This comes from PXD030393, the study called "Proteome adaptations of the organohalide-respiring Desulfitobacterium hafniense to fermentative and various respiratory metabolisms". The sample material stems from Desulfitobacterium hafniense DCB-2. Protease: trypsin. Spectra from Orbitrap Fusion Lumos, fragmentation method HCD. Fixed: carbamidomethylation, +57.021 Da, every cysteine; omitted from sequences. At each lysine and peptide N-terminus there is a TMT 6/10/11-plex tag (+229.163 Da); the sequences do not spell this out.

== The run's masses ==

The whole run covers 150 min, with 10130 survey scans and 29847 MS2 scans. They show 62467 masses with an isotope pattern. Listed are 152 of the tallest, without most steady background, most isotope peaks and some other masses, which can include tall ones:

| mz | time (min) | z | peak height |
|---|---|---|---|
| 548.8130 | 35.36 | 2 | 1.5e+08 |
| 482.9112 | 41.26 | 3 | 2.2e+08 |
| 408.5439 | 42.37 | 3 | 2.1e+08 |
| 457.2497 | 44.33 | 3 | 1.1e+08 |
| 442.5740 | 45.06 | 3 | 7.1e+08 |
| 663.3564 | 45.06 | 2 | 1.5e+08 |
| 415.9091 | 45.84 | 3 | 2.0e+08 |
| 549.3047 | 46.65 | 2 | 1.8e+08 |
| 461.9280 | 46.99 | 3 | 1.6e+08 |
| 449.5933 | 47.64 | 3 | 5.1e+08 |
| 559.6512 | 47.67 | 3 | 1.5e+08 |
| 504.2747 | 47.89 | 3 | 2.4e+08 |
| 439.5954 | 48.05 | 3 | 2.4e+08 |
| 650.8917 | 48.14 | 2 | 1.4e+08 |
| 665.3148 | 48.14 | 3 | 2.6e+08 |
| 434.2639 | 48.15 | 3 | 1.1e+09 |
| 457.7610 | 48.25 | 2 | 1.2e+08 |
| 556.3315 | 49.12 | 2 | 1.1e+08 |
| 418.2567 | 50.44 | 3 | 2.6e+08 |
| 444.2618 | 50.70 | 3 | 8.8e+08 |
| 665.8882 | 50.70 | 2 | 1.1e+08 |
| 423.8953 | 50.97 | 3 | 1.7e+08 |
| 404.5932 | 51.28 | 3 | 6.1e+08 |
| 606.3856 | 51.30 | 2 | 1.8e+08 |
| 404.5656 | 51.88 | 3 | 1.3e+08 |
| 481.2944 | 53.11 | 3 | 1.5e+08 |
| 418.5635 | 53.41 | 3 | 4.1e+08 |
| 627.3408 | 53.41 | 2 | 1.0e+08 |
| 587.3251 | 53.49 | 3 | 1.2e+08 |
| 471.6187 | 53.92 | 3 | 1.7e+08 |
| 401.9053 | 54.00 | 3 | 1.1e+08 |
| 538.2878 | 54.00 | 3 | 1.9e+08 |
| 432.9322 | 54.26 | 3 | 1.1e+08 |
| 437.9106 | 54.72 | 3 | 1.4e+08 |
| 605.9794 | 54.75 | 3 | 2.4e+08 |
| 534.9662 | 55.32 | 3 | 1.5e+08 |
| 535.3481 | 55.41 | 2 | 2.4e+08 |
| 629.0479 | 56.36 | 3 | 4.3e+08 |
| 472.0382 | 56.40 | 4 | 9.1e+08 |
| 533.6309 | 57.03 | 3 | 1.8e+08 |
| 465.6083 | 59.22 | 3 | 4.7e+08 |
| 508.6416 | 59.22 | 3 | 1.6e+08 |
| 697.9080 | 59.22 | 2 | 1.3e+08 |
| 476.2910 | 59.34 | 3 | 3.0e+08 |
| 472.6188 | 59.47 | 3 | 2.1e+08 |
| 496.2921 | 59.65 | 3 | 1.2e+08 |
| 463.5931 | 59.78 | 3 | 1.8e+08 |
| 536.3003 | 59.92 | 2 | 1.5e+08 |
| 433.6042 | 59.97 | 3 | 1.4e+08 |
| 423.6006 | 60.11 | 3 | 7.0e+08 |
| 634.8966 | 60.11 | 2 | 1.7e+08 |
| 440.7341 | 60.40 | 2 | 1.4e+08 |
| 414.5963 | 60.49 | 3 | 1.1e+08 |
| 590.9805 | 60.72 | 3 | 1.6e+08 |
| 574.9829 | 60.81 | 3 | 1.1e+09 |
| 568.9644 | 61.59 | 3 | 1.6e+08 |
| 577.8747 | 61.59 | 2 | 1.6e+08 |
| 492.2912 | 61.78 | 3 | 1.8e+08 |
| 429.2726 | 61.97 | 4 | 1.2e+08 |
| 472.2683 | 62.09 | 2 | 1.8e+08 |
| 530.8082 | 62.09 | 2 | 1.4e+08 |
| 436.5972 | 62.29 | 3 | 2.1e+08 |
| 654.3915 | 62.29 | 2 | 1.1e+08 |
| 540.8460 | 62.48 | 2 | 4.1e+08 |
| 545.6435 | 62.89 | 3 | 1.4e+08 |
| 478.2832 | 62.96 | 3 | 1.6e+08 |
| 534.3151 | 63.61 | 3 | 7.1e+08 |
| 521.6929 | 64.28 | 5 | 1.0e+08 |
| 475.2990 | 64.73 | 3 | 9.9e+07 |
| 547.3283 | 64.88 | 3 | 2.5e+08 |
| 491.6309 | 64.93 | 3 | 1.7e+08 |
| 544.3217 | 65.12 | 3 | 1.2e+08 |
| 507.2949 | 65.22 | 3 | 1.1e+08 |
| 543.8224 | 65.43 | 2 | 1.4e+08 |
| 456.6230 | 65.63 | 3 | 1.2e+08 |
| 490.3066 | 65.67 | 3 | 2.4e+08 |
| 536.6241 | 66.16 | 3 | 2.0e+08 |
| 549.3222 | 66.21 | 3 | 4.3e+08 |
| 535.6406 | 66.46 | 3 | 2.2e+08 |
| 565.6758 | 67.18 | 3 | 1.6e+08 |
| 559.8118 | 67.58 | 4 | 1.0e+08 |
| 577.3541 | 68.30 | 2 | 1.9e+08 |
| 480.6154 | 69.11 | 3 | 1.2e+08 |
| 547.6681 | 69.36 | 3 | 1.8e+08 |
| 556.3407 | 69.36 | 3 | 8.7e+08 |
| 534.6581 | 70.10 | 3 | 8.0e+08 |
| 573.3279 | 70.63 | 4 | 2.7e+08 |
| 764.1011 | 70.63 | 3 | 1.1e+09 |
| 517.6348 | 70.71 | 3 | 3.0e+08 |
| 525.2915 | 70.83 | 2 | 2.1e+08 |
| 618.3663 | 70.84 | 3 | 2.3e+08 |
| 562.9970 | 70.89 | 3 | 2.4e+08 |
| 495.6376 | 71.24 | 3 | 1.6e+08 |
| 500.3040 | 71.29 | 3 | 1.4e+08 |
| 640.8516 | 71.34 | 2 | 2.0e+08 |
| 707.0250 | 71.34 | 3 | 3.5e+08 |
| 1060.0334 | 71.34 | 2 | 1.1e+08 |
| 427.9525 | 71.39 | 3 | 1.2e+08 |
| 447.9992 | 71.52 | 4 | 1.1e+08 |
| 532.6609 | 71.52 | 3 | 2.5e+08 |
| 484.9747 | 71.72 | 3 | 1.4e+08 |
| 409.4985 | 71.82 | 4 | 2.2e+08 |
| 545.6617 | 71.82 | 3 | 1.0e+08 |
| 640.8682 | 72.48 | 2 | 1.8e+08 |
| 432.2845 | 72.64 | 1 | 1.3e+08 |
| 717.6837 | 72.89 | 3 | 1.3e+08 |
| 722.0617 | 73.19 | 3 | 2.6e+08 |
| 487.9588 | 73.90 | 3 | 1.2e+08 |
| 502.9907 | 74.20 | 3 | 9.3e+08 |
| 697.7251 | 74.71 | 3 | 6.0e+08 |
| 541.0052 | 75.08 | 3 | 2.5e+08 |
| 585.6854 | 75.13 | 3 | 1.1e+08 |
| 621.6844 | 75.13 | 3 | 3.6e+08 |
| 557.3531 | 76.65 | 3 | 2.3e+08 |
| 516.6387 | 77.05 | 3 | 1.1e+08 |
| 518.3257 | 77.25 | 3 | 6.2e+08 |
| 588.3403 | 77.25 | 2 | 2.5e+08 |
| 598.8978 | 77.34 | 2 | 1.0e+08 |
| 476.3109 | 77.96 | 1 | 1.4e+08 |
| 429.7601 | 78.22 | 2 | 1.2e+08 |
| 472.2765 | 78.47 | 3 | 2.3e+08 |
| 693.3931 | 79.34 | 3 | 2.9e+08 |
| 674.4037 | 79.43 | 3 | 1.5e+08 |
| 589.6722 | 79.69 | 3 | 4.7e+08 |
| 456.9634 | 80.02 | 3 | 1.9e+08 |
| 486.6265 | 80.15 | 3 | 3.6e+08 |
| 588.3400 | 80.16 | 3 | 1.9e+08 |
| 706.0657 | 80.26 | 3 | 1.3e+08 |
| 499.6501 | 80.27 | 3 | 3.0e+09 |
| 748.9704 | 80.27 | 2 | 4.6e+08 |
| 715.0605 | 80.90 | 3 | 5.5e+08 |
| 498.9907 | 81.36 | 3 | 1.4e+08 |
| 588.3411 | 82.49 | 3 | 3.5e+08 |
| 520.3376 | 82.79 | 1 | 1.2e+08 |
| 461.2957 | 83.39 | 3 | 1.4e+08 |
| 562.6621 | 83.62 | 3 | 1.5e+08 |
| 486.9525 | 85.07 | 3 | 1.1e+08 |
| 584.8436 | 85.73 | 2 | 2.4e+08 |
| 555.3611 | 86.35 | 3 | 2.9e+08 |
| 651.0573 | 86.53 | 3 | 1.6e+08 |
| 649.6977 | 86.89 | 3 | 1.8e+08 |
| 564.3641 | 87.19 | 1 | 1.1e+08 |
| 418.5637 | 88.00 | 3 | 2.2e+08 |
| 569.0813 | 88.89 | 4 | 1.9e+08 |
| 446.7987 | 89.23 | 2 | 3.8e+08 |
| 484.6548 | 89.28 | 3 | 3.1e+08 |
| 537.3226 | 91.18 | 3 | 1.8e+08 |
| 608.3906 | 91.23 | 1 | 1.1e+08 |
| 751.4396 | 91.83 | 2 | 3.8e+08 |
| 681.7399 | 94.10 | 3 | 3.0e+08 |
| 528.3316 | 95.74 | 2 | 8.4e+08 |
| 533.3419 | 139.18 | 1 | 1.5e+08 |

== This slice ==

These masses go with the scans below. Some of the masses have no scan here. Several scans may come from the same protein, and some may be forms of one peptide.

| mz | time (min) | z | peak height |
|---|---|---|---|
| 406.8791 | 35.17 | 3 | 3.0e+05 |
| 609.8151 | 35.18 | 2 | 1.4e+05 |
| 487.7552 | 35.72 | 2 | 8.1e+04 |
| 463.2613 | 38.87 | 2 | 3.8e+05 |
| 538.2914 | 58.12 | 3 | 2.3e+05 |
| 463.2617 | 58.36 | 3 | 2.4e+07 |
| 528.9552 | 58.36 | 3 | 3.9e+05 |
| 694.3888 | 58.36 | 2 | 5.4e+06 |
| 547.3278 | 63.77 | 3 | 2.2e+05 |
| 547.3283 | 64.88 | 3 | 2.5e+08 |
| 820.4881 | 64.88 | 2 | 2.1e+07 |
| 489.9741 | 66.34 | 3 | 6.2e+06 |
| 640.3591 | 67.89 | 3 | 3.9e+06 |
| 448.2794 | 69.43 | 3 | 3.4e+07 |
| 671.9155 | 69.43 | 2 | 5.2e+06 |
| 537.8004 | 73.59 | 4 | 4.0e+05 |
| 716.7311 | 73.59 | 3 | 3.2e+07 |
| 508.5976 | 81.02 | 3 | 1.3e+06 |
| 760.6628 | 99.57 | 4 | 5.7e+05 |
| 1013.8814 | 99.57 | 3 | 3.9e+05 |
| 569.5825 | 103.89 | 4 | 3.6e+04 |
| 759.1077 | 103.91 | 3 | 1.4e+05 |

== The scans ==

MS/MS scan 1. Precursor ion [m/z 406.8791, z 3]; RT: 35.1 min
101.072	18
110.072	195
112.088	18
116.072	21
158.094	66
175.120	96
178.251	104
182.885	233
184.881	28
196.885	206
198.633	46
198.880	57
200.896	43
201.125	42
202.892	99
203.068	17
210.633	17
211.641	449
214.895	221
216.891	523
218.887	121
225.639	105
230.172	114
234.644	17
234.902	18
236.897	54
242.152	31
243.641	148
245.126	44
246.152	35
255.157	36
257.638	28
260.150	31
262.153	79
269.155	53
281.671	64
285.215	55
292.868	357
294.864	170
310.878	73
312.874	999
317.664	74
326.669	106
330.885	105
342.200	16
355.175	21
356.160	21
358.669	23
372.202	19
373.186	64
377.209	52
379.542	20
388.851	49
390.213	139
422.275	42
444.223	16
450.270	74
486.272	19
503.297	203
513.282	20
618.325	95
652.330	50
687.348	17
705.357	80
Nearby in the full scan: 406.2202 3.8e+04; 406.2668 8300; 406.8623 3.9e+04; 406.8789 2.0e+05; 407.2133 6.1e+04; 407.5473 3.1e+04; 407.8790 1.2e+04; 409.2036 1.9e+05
Explained peaks: 503.297: y4, 110.072: immonium H, 243.641: y4-17(2+), 390.213: y3, 230.172: cleaved tag, 175.120: y1, 618.325: y5, 705.357: y6, 262.153: y2, 450.270: b2-64, 158.094: y1-17, 373.186: y3-17, 377.209: b1, 652.330: b4-64, 245.126: y2-17, 257.638: b2(2+), 358.669: b4(2+), 486.272: a2, 372.202: y3-18, 101.072: immonium Q, 112.088: immonium R-17, 687.348: y6-18
Match: M[+15.9949]HSDLQSR (99%)
Protein: PHP domain protein (Dhaf_2957, B8FYQ7)

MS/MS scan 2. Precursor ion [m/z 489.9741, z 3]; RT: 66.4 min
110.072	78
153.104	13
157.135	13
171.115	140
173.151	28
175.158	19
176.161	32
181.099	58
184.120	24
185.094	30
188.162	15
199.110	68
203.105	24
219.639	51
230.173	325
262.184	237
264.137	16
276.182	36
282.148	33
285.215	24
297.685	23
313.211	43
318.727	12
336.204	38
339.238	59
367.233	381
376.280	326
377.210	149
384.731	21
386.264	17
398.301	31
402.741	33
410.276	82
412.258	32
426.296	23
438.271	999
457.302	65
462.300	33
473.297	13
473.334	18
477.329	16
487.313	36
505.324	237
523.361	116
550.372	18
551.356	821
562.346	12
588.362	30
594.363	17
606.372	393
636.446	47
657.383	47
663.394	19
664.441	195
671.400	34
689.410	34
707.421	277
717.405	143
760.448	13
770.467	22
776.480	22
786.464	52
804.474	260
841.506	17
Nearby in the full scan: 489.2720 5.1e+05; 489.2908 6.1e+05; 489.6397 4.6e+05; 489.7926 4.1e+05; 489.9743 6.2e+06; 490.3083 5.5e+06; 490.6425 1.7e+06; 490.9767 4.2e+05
Explained peaks: 438.271: b2, 551.356: b3, 606.372: y3, 367.233: b1, 376.280: y1, 230.173: cleaved tag, 707.421: y4, 804.474: y5, 505.324: y2, 664.441: b4, 171.115: internal PT-28, 523.361: a3, 410.276: a2, 110.072: immonium H, 199.110: internal PT, 339.238: a1, 181.099: internal PT-18, 786.464: y5-18, 219.639: b2(2+), 636.446: a4, 276.182: b3(2+), 487.313: y2-18, 689.410: y4-18, 402.741: y5(2+), 588.362: y3-18, 185.094: internal TT-18, 203.105: internal TT, 184.120: b1(2+), 473.297: b7-18(2+)
Match: HAIIPTTEK (99%)
Protein: DNA topoisomerase (Dhaf_3236, B8G1K2)

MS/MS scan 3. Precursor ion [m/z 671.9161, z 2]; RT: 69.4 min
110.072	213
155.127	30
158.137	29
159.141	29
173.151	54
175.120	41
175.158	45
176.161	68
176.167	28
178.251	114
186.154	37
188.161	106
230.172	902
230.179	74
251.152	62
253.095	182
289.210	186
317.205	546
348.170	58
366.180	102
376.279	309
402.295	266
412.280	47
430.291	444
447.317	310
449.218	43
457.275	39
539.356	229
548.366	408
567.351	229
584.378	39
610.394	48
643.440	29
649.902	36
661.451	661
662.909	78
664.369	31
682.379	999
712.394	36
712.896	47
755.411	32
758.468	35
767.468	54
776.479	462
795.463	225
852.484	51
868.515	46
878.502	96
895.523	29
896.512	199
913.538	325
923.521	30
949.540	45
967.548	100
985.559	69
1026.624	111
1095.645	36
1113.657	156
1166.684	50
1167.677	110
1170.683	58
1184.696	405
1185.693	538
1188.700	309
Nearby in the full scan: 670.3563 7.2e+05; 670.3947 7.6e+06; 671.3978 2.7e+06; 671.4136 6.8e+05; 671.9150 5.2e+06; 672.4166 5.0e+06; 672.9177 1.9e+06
Explained peaks: 682.379: b4, 230.172: cleaved tag, 661.451: y4, 317.205: b1, 776.479: y5, 430.291: b2, 548.366: y3, 913.538: y6, 447.317: y2, 376.279: y1, 402.295: a2, 567.351: b3, 539.356: a3, 795.463: b5, 110.072: immonium H, 896.512: b6, 289.210: a1, 253.095: internal HD, 1026.624: y7, 366.180: internal LHD, 967.548: b7, 878.502: b6-18, 662.909: parent-18(2+), 251.152: internal LH, 767.468: a5, 412.280: b2-18, 868.515: a6, 949.540: b7-18, 457.275: y6(2+), 758.468: y5-18, 664.369: b4-18, 895.523: y6-18, 643.440: y4-18
Match: SLHDLTAK (99%)
Protein: Metal dependent phosphohydrolase (Dhaf_4580, B8FWT3)

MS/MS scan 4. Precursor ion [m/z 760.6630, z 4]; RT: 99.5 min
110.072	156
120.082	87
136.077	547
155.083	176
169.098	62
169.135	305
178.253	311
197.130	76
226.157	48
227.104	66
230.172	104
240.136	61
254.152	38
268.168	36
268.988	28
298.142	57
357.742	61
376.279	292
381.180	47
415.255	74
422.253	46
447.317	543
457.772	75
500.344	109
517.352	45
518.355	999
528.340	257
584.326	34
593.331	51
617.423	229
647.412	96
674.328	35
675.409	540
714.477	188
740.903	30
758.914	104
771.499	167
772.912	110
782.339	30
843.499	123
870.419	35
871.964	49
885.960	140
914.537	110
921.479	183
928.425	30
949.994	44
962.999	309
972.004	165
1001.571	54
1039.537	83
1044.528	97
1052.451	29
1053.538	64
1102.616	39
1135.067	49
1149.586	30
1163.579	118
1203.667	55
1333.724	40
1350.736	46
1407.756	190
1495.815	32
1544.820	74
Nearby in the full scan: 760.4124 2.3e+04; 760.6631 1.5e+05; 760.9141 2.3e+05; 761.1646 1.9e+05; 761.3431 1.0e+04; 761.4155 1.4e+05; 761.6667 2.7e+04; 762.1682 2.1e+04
Explained peaks: 518.355: y3, 136.077: immonium Y, 447.317: y2, 675.409: b5, 962.999: b18-18(2+), 169.135: internal PV-28, 376.279: y1, 528.340: b4, 617.423: y4, 1407.756: b13, 714.477: y5, 921.479: b17(2+), 155.083: internal GP, 771.499: y6, 972.004: b18(2+), 110.072: immonium H, 885.960: b16(2+), 843.499: b7, 1163.579: b21(2+), 772.912: b14(2+), 914.537: b8, 500.344: y3-18, 230.172: cleaved tag, 1044.528: b19-18(2+), 647.412: a5, 120.082: immonium F, 197.130: internal PV, 1544.820: b14, 415.255: b3, 227.104: internal PE, 1053.538: b19(2+), 169.098: internal PA, 240.136: internal PAA, 357.742: y5(2+), 298.142: internal PEA, 1203.667: b11, 1001.571: b9, 1135.067: b20(2+), 1350.736: b12, 1102.616: b10, 254.152: internal GPV, 268.168: internal PVA, 1495.815: y12
Match: AGGLFPAASTTFGHPEATYYGPVAAK (99%)
Protein: Formate dehydrogenase (Dhaf_1509, B8FP36)

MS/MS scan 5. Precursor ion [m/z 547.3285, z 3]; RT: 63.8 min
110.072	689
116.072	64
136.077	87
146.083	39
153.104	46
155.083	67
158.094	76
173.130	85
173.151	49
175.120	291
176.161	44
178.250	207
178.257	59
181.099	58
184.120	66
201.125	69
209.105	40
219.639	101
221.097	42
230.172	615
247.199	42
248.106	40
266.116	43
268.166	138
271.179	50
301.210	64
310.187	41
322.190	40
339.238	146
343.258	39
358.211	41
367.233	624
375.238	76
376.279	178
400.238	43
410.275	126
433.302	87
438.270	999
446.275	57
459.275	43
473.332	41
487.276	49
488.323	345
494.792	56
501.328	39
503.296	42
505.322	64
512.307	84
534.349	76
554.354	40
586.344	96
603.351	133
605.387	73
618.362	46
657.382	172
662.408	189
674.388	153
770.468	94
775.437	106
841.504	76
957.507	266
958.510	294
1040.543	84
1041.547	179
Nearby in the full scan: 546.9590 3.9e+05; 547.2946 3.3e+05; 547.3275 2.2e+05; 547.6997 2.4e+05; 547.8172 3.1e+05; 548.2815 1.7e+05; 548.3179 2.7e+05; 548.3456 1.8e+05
Explained peaks: 110.072: immonium H, 230.172: cleaved tag, 662.408: y5, 376.279: y1, 657.382: b5, 586.344: b4, 770.468: b6, 433.302: y2, 841.504: b7, 534.349: y3, 605.387: y4, 487.276: b3, 459.275: a3, 400.238: y6(2+), 322.190: internal IAH
Match: EGAVAIAHGATGK (99%)
Protein: Argininosuccinate synthase (argG, B8FWX2)

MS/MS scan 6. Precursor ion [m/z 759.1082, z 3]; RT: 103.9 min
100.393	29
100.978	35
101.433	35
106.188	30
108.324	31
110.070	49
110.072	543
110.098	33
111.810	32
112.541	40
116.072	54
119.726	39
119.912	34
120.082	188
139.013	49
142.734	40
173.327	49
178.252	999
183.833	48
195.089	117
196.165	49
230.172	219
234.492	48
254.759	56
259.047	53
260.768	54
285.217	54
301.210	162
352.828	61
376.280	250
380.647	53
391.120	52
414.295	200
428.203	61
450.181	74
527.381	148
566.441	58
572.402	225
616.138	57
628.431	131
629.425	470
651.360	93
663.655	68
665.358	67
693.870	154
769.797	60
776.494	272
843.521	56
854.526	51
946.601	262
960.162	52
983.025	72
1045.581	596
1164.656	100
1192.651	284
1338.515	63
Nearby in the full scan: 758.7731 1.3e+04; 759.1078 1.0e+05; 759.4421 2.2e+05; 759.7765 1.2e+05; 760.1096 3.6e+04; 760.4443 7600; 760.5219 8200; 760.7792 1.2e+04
Explained peaks: 1045.581: b9, 110.072: immonium H, 629.425: y4, 1192.651: b10, 776.494: y5, 946.601: y7, 376.280: y1, 572.402: y3, 230.172: cleaved tag, 414.295: b2, 120.082: immonium F, 301.210: b1, 693.870: b12(2+), 527.381: b3, 628.431: b4, 195.089: internal HG, 1164.656: a10, 665.358: b11(2+), 843.521: b7
Match: AILTTGGSDFHGLFGPVK (99%)
Protein: PHP domain protein (Dhaf_2957, B8FYQ7)

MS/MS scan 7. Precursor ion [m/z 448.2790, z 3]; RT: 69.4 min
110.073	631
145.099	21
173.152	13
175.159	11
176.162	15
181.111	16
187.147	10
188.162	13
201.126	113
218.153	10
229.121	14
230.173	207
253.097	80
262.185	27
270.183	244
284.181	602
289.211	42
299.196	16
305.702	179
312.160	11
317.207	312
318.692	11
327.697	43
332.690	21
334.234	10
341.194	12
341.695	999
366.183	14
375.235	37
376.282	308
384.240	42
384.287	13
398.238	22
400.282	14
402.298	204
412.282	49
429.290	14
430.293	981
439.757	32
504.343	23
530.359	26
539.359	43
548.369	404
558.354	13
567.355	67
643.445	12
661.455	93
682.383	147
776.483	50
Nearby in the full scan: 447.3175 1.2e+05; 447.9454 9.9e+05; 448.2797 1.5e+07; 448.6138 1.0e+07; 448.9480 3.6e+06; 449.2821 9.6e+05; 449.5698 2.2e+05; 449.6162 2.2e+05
Same neutral mass as scan 3, in a different charge state and at about the same time. Recurring here: scan 3's b1, b2, b3, b4, y1, y3, y4 and y5.
Explained peaks: 341.695: b4(2+), 430.293: b2, 110.073: immonium H, 284.181: b3(2+), 548.369: y3, 317.207: b1, 376.282: y1, 230.173: cleaved tag, 402.298: a2, 682.383: b4, 201.126: internal DL-28, 661.455: y4, 253.097: internal HD, 567.355: b3, 776.483: y5, 412.282: b2-18, 539.359: a3, 289.211: a1, 439.757: b6-18(2+), 530.359: y3-18, 398.238: b5(2+), 332.690: b4-18(2+), 229.121: internal DL, 366.183: internal LHD, 643.445: y4-18
Match: SLHDLTAK (99%)
Protein: Metal dependent phosphohydrolase (Dhaf_4580, B8FWT3)

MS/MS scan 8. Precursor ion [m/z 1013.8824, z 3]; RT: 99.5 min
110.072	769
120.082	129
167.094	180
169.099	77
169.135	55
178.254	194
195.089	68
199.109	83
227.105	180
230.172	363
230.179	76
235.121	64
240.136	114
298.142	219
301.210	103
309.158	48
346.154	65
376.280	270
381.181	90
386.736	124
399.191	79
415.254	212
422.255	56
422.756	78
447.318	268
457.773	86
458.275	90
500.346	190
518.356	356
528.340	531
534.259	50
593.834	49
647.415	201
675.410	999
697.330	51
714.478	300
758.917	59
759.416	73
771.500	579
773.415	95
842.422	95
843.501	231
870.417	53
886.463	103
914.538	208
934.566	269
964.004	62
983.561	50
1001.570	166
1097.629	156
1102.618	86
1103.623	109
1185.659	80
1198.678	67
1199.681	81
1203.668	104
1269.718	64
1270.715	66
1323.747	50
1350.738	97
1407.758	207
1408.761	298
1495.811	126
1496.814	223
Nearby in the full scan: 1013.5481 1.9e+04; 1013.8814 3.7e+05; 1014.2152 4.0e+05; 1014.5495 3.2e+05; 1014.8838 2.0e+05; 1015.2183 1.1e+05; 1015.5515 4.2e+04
The same neutral mass as scan 4, at another charge and at about the same time. Shared peaks include scan 4's b12, b13, y1, y2, y3, y5, y6 and y12.
Explained peaks: 675.410: b5, 110.072: immonium H, 771.500: y6, 528.340: b4, 230.172: cleaved tag, 518.356: y3, 714.478: y5, 1408.761: b13 iso1, 376.280: y1, 934.566: y7, 447.318: y2, 843.501: b7, 1496.814: y12 iso1, 298.142: internal PEA, 415.254: b3, 914.538: b8, 1407.758: b13, 647.415: a5, 500.346: y3-18, 167.094: internal GH-28, 227.105: internal PE, 1001.570: b9, 1097.629: y8, 120.082: immonium F, 1495.811: y12, 240.136: internal PAA, 1103.623: b10 iso1, 1203.668: b11, 301.210: b1, 1350.738: b12, 1102.618: b10, 199.109: internal PE-28, 1199.681: y9 iso1, 1185.659: b11-18, 399.191: internal PEAT, 169.099: internal PA, 195.089: internal GH, 1198.678: y9, 1270.715: y10 iso1, 1269.718: y10, 235.121: internal HP, 983.561: b9-18
Match: AGGLFPAASTTFGHPEATYYGPVAAK (99%)
Protein: Formate dehydrogenase (Dhaf_1509, B8FP36)

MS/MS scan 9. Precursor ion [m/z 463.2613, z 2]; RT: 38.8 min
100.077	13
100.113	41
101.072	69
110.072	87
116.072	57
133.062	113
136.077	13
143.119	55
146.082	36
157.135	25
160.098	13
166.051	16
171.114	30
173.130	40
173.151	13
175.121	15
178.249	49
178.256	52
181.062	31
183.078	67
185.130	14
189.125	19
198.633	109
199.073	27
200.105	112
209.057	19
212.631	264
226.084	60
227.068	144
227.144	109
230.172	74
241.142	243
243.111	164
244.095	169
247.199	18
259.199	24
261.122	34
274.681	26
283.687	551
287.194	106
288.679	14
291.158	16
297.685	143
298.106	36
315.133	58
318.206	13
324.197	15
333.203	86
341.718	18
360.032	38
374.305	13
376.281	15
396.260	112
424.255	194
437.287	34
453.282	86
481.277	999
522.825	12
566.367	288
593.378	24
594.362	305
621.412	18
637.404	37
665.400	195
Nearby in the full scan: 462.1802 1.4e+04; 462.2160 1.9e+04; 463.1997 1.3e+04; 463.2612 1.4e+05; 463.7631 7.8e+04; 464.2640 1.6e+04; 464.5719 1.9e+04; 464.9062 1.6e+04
Explained peaks: 481.277: b3, 594.362: b4, 566.367: a4, 665.400: b5, 424.255: b2, 244.095: y2-17, 243.111: y2-18, 297.685: b4(2+), 133.062: y1, 200.105: internal AQ, 396.260: a2, 287.194: b1, 110.072: immonium H, 453.282: a3, 333.203: b5(2+), 230.172: cleaved tag, 101.072: immonium Q, 315.133: y3-17, 143.119: internal GI-28, 637.404: a5, 261.122: y2, 171.114: internal GI, 157.135: internal IA-28, 259.199: a1, 324.197: b5-18(2+), 288.679: b4-18(2+), 185.130: internal IA
Match: GHGIAQN (98%)
Protein: Formate dehydrogenase (Dhaf_1509, B8FP36)

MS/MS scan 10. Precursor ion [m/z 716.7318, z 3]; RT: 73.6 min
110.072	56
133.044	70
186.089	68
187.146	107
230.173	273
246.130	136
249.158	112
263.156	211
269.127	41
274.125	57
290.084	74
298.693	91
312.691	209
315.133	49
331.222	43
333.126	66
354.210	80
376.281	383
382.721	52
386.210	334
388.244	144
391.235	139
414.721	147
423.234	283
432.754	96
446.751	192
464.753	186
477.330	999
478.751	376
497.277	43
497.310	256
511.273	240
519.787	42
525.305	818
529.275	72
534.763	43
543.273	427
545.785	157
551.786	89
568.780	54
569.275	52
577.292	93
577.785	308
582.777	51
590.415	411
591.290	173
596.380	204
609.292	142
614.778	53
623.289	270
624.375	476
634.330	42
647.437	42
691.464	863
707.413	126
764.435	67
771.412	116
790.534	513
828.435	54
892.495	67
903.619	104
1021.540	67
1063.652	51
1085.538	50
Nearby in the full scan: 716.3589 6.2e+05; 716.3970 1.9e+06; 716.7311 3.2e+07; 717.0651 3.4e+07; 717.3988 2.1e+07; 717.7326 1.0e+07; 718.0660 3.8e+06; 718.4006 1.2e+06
Explained peaks: 477.330: y2, 691.464: y4, 525.305: b3, 790.534: y5, 624.375: b4, 543.273: b8(2+), 590.415: y3, 376.281: y1, 478.751: b7(2+), 386.210: b5(2+), 230.173: cleaved tag, 623.289: b9(2+), 497.310: a3, 263.156: b3(2+), 312.691: b4(2+), 596.380: a4, 414.721: b6(2+), 388.244: b2, 246.130: internal CI-28, 707.413: b5-64, 771.412: b5, 903.619: y6, 290.084: internal EC, 133.044: immonium C(cam), 186.089: internal GQ, 892.495: b7-64, 764.435: b6-64, 1021.540: b8-64, 333.126: internal M[+15.9949]GQ, 274.125: internal CI, 110.072: immonium H, 828.435: b6, 614.778: b9-17(2+), 1063.652: y7, 1085.538: b8, 315.133: internal GQE, 534.763: b8-17(2+), 331.222: b1
Match: TGHVM[+15.9949]GQECIVTITK (99%)
Protein: Formate dehydrogenase (Dhaf_1509, B8FP36)

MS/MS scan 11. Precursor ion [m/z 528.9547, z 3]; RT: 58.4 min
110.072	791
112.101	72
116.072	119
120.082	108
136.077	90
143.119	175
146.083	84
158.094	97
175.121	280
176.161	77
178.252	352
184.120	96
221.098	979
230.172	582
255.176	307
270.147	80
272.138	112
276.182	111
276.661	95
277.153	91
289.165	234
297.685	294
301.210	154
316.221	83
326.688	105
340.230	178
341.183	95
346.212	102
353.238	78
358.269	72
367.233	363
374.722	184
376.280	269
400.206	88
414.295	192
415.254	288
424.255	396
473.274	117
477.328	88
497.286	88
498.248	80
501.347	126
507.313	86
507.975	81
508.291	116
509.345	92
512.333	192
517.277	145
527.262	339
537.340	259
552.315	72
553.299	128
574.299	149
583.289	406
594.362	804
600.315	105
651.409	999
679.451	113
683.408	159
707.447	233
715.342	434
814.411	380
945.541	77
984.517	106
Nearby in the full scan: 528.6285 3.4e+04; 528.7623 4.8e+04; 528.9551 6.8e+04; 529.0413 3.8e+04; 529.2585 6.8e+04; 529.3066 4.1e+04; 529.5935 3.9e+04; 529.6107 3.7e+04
Explained peaks: 594.362: b4, 110.072: immonium H, 230.172: cleaved tag, 715.342: y6-64, 424.255: b2, 814.411: y7-64, 367.233: b1, 297.685: b4(2+), 175.121: y1, 537.340: b3, 289.165: y2, 707.447: b5, 517.277: y4, 679.451: a5, 272.138: y2-17, 984.517: y9-64, 600.315: y5-64, 158.094: y1-17, 184.120: b1(2+), 509.345: a3
Match: HGIGIVDM[+15.9949]VENR (99%)
Protein: Argininosuccinate synthase (argG, B8FWX2)

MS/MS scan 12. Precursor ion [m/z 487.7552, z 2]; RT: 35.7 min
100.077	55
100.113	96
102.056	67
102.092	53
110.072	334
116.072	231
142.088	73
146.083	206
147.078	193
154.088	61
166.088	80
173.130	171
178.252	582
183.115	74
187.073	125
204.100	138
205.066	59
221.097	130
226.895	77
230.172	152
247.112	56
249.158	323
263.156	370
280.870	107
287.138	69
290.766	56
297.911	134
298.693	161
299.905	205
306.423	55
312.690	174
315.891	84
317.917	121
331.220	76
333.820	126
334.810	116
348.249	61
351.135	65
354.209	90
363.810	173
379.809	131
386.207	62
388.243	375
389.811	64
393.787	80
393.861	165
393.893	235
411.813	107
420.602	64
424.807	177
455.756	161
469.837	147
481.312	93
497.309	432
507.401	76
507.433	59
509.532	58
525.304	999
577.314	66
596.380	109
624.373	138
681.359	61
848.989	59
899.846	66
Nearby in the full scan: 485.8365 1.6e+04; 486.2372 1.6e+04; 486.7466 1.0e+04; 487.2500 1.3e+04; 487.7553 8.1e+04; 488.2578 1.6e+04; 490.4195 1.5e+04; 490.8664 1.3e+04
Against scan 10, this peptide measures about 1173.68 Da lighter. Shared peaks include that scan's b1, b2, b3, b4, b4(2+) and b5(2+).
Explained peaks: 525.304: b3, 497.309: a3, 388.243: b2, 110.072: immonium H, 147.078: y1, 312.690: b4(2+), 455.756: parent-64(2+), 230.172: cleaved tag, 204.100: y2, 624.373: b4, 187.073: y2-17, 596.380: a4, 331.220: b1, 287.138: y3-64, 351.135: y3, 386.207: b5(2+)
Match: TGHVM[+15.9949]GQ (99%)
Protein: Formate dehydrogenase (Dhaf_1509, B8FP36)

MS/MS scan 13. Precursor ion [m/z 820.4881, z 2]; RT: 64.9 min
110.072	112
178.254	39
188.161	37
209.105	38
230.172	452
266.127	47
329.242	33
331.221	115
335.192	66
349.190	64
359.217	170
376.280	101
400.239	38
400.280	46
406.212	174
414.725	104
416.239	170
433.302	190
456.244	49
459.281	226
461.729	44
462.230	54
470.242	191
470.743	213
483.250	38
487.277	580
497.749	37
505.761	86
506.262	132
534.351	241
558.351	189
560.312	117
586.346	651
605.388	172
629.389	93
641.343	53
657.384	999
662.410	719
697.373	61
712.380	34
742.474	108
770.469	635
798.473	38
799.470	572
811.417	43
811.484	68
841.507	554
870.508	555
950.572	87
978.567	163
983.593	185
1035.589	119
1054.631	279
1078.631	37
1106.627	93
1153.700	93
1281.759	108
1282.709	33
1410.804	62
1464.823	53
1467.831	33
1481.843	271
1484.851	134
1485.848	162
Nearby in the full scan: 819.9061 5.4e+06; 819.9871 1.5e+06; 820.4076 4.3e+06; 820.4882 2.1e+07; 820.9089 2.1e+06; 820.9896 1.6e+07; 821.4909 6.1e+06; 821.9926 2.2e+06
The same neutral mass as scan 5, at another charge. The peaks in common include that scan's b6, b7, y1, y2, y3, y4, y5 and y6(2+).
Explained peaks: 657.384: b5, 662.410: y5, 586.346: b4, 770.469: b6, 487.277: b3, 799.470: y6, 870.508: y7, 841.507: b7, 230.172: cleaved tag, 1054.631: y9, 534.351: y3, 459.281: a3, 433.302: y2, 558.351: a4, 983.593: y8, 605.388: y4, 359.217: b1, 416.239: b2, 978.567: b8, 1035.589: b9, 331.221: a1, 110.072: immonium H, 1281.759: y12, 742.474: a6, 376.280: y1, 629.389: a5, 1153.700: y10, 1106.627: b10, 950.572: a8, 811.484: parent-18(2+), 266.127: internal AHG, 209.105: internal AH, 400.239: y6(2+), 1078.631: a10
Match: EGAVAIAHGATGK (99%)
Protein: Argininosuccinate synthase (argG, B8FWX2)

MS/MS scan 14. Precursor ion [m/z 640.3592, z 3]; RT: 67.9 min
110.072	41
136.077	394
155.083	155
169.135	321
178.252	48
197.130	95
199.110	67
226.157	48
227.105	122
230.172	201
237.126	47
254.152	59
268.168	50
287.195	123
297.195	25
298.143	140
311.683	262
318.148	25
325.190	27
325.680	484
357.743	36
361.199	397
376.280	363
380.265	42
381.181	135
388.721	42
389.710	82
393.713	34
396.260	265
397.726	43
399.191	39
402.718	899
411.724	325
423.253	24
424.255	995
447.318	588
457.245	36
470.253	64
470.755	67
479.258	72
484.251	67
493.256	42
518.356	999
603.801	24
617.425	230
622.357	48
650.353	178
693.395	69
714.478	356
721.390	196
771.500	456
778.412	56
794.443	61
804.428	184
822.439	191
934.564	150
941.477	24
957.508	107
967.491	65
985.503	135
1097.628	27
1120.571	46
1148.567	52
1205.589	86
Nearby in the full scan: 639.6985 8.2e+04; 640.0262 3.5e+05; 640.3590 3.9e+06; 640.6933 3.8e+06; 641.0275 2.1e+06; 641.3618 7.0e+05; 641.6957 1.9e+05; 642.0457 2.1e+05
Compared with scan 4, the neutral mass is about 1120.57 Da lighter. The peaks in common include that scan's y1, y2, y3, y4, y5, y5(2+) and y6. Moved by the same mass, divided by the ion's charge: scan 4's b13 to 287.195 (b1 here), b14 to 424.255 (b2 here), b16(2+) to 325.680 (b4(2+) here), b17(2+) to 361.199 (b5(2+) here), b18(2+) to 411.724 (b6(2+) here).
Explained peaks: 518.356: y3, 424.255: b2, 402.718: b6-18(2+), 447.318: y2, 325.680: b4(2+), 771.500: y6, 361.199: b5(2+), 136.077: immonium Y, 376.280: y1, 714.478: y5, 411.724: b6(2+), 169.135: internal PV-28, 396.260: a2, 617.425: y4, 230.172: cleaved tag, 721.390: b5, 822.439: b6, 804.428: b6-18, 650.353: b4, 155.083: internal GP, 934.564: y7, 298.143: internal PEA, 985.503: b7, 287.195: b1, 227.105: internal PE, 957.508: a7, 197.130: internal PV, 1205.589: b9, 693.395: a5, 199.110: internal PE-28, 484.251: b7-18(2+), 967.491: b7-18, 794.443: a6, 254.152: internal GPV, 1148.567: b8, 268.168: internal PVA, 622.357: a4, 1120.571: a8, 493.256: b7(2+), 110.072: immonium H, 399.191: internal PEAT, 357.743: y5(2+), 325.190: internal GPVA, 1097.628: y8, 318.148: internal YGP
Match: GHPEATYYGPVAAK (99%)
Protein: Formate dehydrogenase (Dhaf_1509, B8FP36)

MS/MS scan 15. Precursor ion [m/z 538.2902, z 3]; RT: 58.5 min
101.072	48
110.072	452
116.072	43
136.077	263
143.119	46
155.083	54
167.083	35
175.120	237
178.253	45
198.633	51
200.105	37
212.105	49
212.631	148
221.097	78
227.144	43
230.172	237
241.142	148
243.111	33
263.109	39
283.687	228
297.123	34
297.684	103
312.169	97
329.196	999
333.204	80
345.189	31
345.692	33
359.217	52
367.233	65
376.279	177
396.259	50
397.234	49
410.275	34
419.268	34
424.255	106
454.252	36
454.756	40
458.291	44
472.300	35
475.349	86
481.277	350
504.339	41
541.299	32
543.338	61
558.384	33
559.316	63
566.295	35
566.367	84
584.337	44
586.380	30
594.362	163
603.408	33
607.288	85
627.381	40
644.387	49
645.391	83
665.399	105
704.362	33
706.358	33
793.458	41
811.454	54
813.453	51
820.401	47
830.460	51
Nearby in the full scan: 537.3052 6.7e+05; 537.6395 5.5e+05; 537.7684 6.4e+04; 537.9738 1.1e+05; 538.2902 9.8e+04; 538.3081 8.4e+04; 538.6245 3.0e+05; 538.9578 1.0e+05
Relative to scan 9, the neutral mass is about 687.34 Da heavier. Recurring here: that scan's b2, b3, b4, b4(2+), b5 and b5(2+). Shifted by that mass: that scan's y1 to 820.401 (y7 here).
Explained peaks: 329.196: y3, 110.072: immonium H, 481.277: b3, 136.077: immonium Y, 230.172: cleaved tag, 175.120: y1, 594.362: b4, 212.631: b2(2+), 241.142: b3(2+), 424.255: b2, 665.399: b5, 297.684: b4(2+), 312.169: y3-17, 607.288: y5, 566.367: a4, 333.204: b5(2+), 155.083: internal PG, 396.259: a2, 397.234: b6(2+), 101.072: immonium Q, 820.401: y7, 793.458: b6, 454.756: b7(2+) iso1, 200.105: internal AQ, 454.252: b7(2+), 243.111: internal QN, 706.358: y6
Match: GHGIAQNVYN[+0.9840]PGR (98%)
Protein: Formate dehydrogenase (Dhaf_1509, B8FP36)

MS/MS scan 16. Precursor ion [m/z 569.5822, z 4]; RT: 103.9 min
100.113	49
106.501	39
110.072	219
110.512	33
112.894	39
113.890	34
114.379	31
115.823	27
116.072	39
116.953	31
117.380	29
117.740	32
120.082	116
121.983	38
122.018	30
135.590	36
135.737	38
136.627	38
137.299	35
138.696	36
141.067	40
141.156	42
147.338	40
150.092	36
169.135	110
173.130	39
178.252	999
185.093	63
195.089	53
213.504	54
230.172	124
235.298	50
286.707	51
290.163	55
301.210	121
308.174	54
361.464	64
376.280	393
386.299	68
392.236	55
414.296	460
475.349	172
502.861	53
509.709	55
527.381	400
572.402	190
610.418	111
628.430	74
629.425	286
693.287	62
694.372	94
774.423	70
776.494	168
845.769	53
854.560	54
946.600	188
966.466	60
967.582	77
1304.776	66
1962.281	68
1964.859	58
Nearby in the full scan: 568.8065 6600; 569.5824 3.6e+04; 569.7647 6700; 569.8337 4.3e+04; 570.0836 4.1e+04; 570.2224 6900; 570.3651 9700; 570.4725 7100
The same neutral mass as scan 6, in a different charge state and at about the same time. The peaks in common include scan 6's b2, b3, b4, y1, y3, y4, y5 and y7.
Explained peaks: 414.296: b2, 527.381: b3, 376.280: y1, 629.425: y4, 110.072: immonium H, 572.402: y3, 946.600: y7, 475.349: y2, 776.494: y5, 230.172: cleaved tag, 301.210: b1, 120.082: immonium F, 610.418: b4-18, 628.430: b4, 386.299: a2, 308.174: internal HGL, 195.089: internal HG, 286.707: y3(2+)
Match: AILTTGGSDFHGLFGPVK (99%)
Protein: PHP domain protein (Dhaf_2957, B8FYQ7)

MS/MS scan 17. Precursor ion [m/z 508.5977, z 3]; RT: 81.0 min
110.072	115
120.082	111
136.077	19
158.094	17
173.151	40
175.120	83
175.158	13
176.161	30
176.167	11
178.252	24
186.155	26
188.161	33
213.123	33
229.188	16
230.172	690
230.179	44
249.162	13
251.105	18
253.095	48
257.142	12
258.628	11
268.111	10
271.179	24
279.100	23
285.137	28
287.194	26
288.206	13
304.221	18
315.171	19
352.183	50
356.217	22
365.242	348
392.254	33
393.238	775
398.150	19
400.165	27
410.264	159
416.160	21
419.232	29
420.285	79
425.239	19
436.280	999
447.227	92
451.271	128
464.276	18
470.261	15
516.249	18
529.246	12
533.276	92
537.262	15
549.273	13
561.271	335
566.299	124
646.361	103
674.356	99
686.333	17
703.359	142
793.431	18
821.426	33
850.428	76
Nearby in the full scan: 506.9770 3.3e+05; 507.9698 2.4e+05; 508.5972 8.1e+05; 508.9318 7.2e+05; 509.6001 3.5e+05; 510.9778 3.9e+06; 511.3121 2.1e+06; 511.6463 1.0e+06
Explained peaks: 230.172: cleaved tag, 561.271: b3, 703.359: y5, 451.271: y3, 566.299: y4, 110.072: immonium H, 120.082: immonium F, 646.361: a4, 674.356: b4, 533.276: a3, 447.227: b2, 175.120: y1, 850.428: y6, 352.183: y5(2+), 821.426: b5, 419.232: a2, 400.165: internal FHD, 287.194: b1, 271.179: y2-17, 416.160: internal HDY, 136.077: immonium Y, 793.431: a5, 686.333: y5-17, 158.094: y1-17, 537.262: b7(2+), 288.206: y2, 549.273: y4-17, 529.246: internal HDYL
Match: GCNIFHDYLR (99%)
Protein: Radical SAM domain protein (Dhaf_4178, B8FTU4)

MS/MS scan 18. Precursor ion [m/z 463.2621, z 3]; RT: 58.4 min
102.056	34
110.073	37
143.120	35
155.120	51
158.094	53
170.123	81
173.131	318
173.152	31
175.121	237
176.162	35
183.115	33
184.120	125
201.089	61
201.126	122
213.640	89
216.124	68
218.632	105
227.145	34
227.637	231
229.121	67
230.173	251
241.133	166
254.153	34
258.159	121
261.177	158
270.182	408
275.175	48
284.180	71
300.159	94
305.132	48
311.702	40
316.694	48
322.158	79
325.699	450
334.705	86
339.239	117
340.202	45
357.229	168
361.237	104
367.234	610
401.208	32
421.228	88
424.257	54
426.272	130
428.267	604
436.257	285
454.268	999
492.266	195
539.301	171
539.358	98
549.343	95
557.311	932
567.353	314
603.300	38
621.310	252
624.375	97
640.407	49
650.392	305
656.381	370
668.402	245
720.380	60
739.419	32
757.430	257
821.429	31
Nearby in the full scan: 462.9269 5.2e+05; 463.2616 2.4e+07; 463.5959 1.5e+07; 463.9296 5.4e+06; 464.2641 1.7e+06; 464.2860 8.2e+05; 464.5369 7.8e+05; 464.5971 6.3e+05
Explained peaks: 454.268: b2, 557.311: y5-64, 367.234: b1, 428.267: y4-64, 325.699: b4-18(2+), 656.381: y6-64, 173.131: internal SL-28, 567.353: b3, 650.392: b4-18, 436.257: b2-18, 757.430: y7-64, 621.310: y5, 230.173: cleaved tag, 668.402: b4, 175.121: y1, 227.637: b2(2+), 492.266: y4, 357.229: y3-64, 426.272: a2, 184.120: b1(2+), 201.126: internal SL, 258.159: y2-64, 339.239: a1, 218.632: b2-18(2+), 539.358: a3, 549.343: b3-18, 300.159: internal VEA, 421.228: y3, 334.705: b4(2+), 322.158: y2, 284.180: b3(2+), 229.121: internal VE, 201.089: internal EA, 720.380: y6, 158.094: y1-17, 640.407: a4, 275.175: b3-18(2+), 305.132: y2-17, 603.300: y5-18, 110.073: immonium H, 102.056: immonium E, 183.115: internal SL-18, 401.208: internal TVEA, 821.429: y7
Match: HSLTVEAVM[+15.9949]R (99%)
Protein: Metal dependent phosphohydrolase (Dhaf_4580, B8FWT3)

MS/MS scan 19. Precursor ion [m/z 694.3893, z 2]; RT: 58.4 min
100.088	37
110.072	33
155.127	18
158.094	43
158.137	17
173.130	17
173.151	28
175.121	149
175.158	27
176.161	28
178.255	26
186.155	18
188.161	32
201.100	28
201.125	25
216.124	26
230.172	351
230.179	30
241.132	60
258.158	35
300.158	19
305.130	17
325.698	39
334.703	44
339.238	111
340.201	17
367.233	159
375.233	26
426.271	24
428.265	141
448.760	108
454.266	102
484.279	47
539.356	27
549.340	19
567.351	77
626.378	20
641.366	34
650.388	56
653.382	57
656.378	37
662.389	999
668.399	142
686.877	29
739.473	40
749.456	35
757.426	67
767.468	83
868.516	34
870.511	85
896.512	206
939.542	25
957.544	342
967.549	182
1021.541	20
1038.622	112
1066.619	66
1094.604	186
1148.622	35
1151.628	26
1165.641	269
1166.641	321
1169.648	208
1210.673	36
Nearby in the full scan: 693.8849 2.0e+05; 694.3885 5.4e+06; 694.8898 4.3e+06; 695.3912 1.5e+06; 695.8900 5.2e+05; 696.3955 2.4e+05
The same neutral mass as scan 18, in a different charge state and at about the same time. Recurring here: scan 18's b1, b2, b3, b4 and y1.
Explained peaks: 662.389: parent-64(2+), 230.172: cleaved tag, 957.544: y9-64, 896.512: b6, 967.549: b7, 367.233: b1, 175.121: y1, 668.399: b4, 428.265: y4-64, 1038.622: a8, 339.238: a1, 448.760: b6(2+), 454.266: b2, 870.511: y8-64, 767.468: b5, 567.351: b3, 757.426: y7-64, 1066.619: b8, 650.388: b4-18, 484.279: b7(2+), 158.094: y1-17, 739.473: a5, 656.378: y6-64, 749.456: b5-18, 258.158: y2-64, 868.516: a6, 110.072: immonium H, 539.356: a3, 375.233: b5-18(2+), 426.271: a2, 1021.541: y9, 549.340: b3-18, 300.158: internal VEA, 305.130: y2-17
Match: HSLTVEAVM[+15.9949]R (99%)
Protein: Metal dependent phosphohydrolase (Dhaf_4580, B8FWT3)

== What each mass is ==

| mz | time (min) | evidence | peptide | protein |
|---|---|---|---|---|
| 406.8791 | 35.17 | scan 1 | M[+15.9949]HSDLQSR | PHP domain protein (B8FYQ7) |
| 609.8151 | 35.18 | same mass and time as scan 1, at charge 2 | M[+15.9949]HSDLQSR | PHP domain protein (B8FYQ7) |
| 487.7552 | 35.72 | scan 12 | TGHVM[+15.9949]GQ | Formate dehydrogenase (B8FP36) |
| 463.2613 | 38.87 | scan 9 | GHGIAQN | Formate dehydrogenase (B8FP36) |
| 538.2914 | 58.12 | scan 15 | GHGIAQNVYN[+0.9840]PGR | Formate dehydrogenase (B8FP36) |
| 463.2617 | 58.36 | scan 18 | HSLTVEAVM[+15.9949]R | Metal dependent phosphohydrolase (B8FWT3) |
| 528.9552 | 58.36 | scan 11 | HGIGIVDM[+15.9949]VENR | argG |
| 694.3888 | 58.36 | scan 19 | HSLTVEAVM[+15.9949]R | Metal dependent phosphohydrolase (B8FWT3) |
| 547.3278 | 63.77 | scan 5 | EGAVAIAHGATGK | argG |
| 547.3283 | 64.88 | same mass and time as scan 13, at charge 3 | EGAVAIAHGATGK | argG |
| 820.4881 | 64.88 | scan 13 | EGAVAIAHGATGK | argG |
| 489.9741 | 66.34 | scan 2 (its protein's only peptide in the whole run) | HAIIPTTEK | DNA topoisomerase (B8G1K2) (rests on one peptide) |
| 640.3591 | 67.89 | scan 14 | GHPEATYYGPVAAK | Formate dehydrogenase (B8FP36) |
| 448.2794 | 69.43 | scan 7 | SLHDLTAK | Metal dependent phosphohydrolase (B8FWT3) |
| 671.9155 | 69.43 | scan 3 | SLHDLTAK | Metal dependent phosphohydrolase (B8FWT3) |
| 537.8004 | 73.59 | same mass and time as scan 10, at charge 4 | TGHVM[+15.9949]GQECIVTITK | Formate dehydrogenase (B8FP36) |
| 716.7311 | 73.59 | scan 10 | TGHVM[+15.9949]GQECIVTITK | Formate dehydrogenase (B8FP36) |
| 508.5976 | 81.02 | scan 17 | GCNIFHDYLR | Radical SAM domain protein (B8FTU4) |
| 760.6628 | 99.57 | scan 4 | AGGLFPAASTTFGHPEATYYGPVAAK | Formate dehydrogenase (B8FP36) |
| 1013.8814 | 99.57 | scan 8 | AGGLFPAASTTFGHPEATYYGPVAAK | Formate dehydrogenase (B8FP36) |
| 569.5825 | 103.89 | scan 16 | AILTTGGSDFHGLFGPVK | PHP domain protein (B8FYQ7) |
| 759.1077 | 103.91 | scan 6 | AILTTGGSDFHGLFGPVK | PHP domain protein (B8FYQ7) |

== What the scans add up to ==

- Scans 1, 6 and 16: 2 peptides of PHP domain protein (Dhaf_2957, B8FYQ7). These scans cover residues 88-95 and 241-258 of its 280 residues.
- Scans 3, 7, 18 and 19: 2 peptides of Metal dependent phosphohydrolase (Dhaf_4580, B8FWT3). These scans cover residues 27-36 and 130-137 of its 200 residues.
- Scans 4, 8, 9, 10, 12, 14 and 15: 6 peptides of Formate dehydrogenase (Dhaf_1509, B8FP36). These scans cover residues 87-99, 357-382 and 715-729 of its 732 residues.
- Scans 5, 11 and 13: 2 peptides of Argininosuccinate synthase (argG, B8FWX2). These scans cover residues 107-119 and 250-261 of its 401 residues.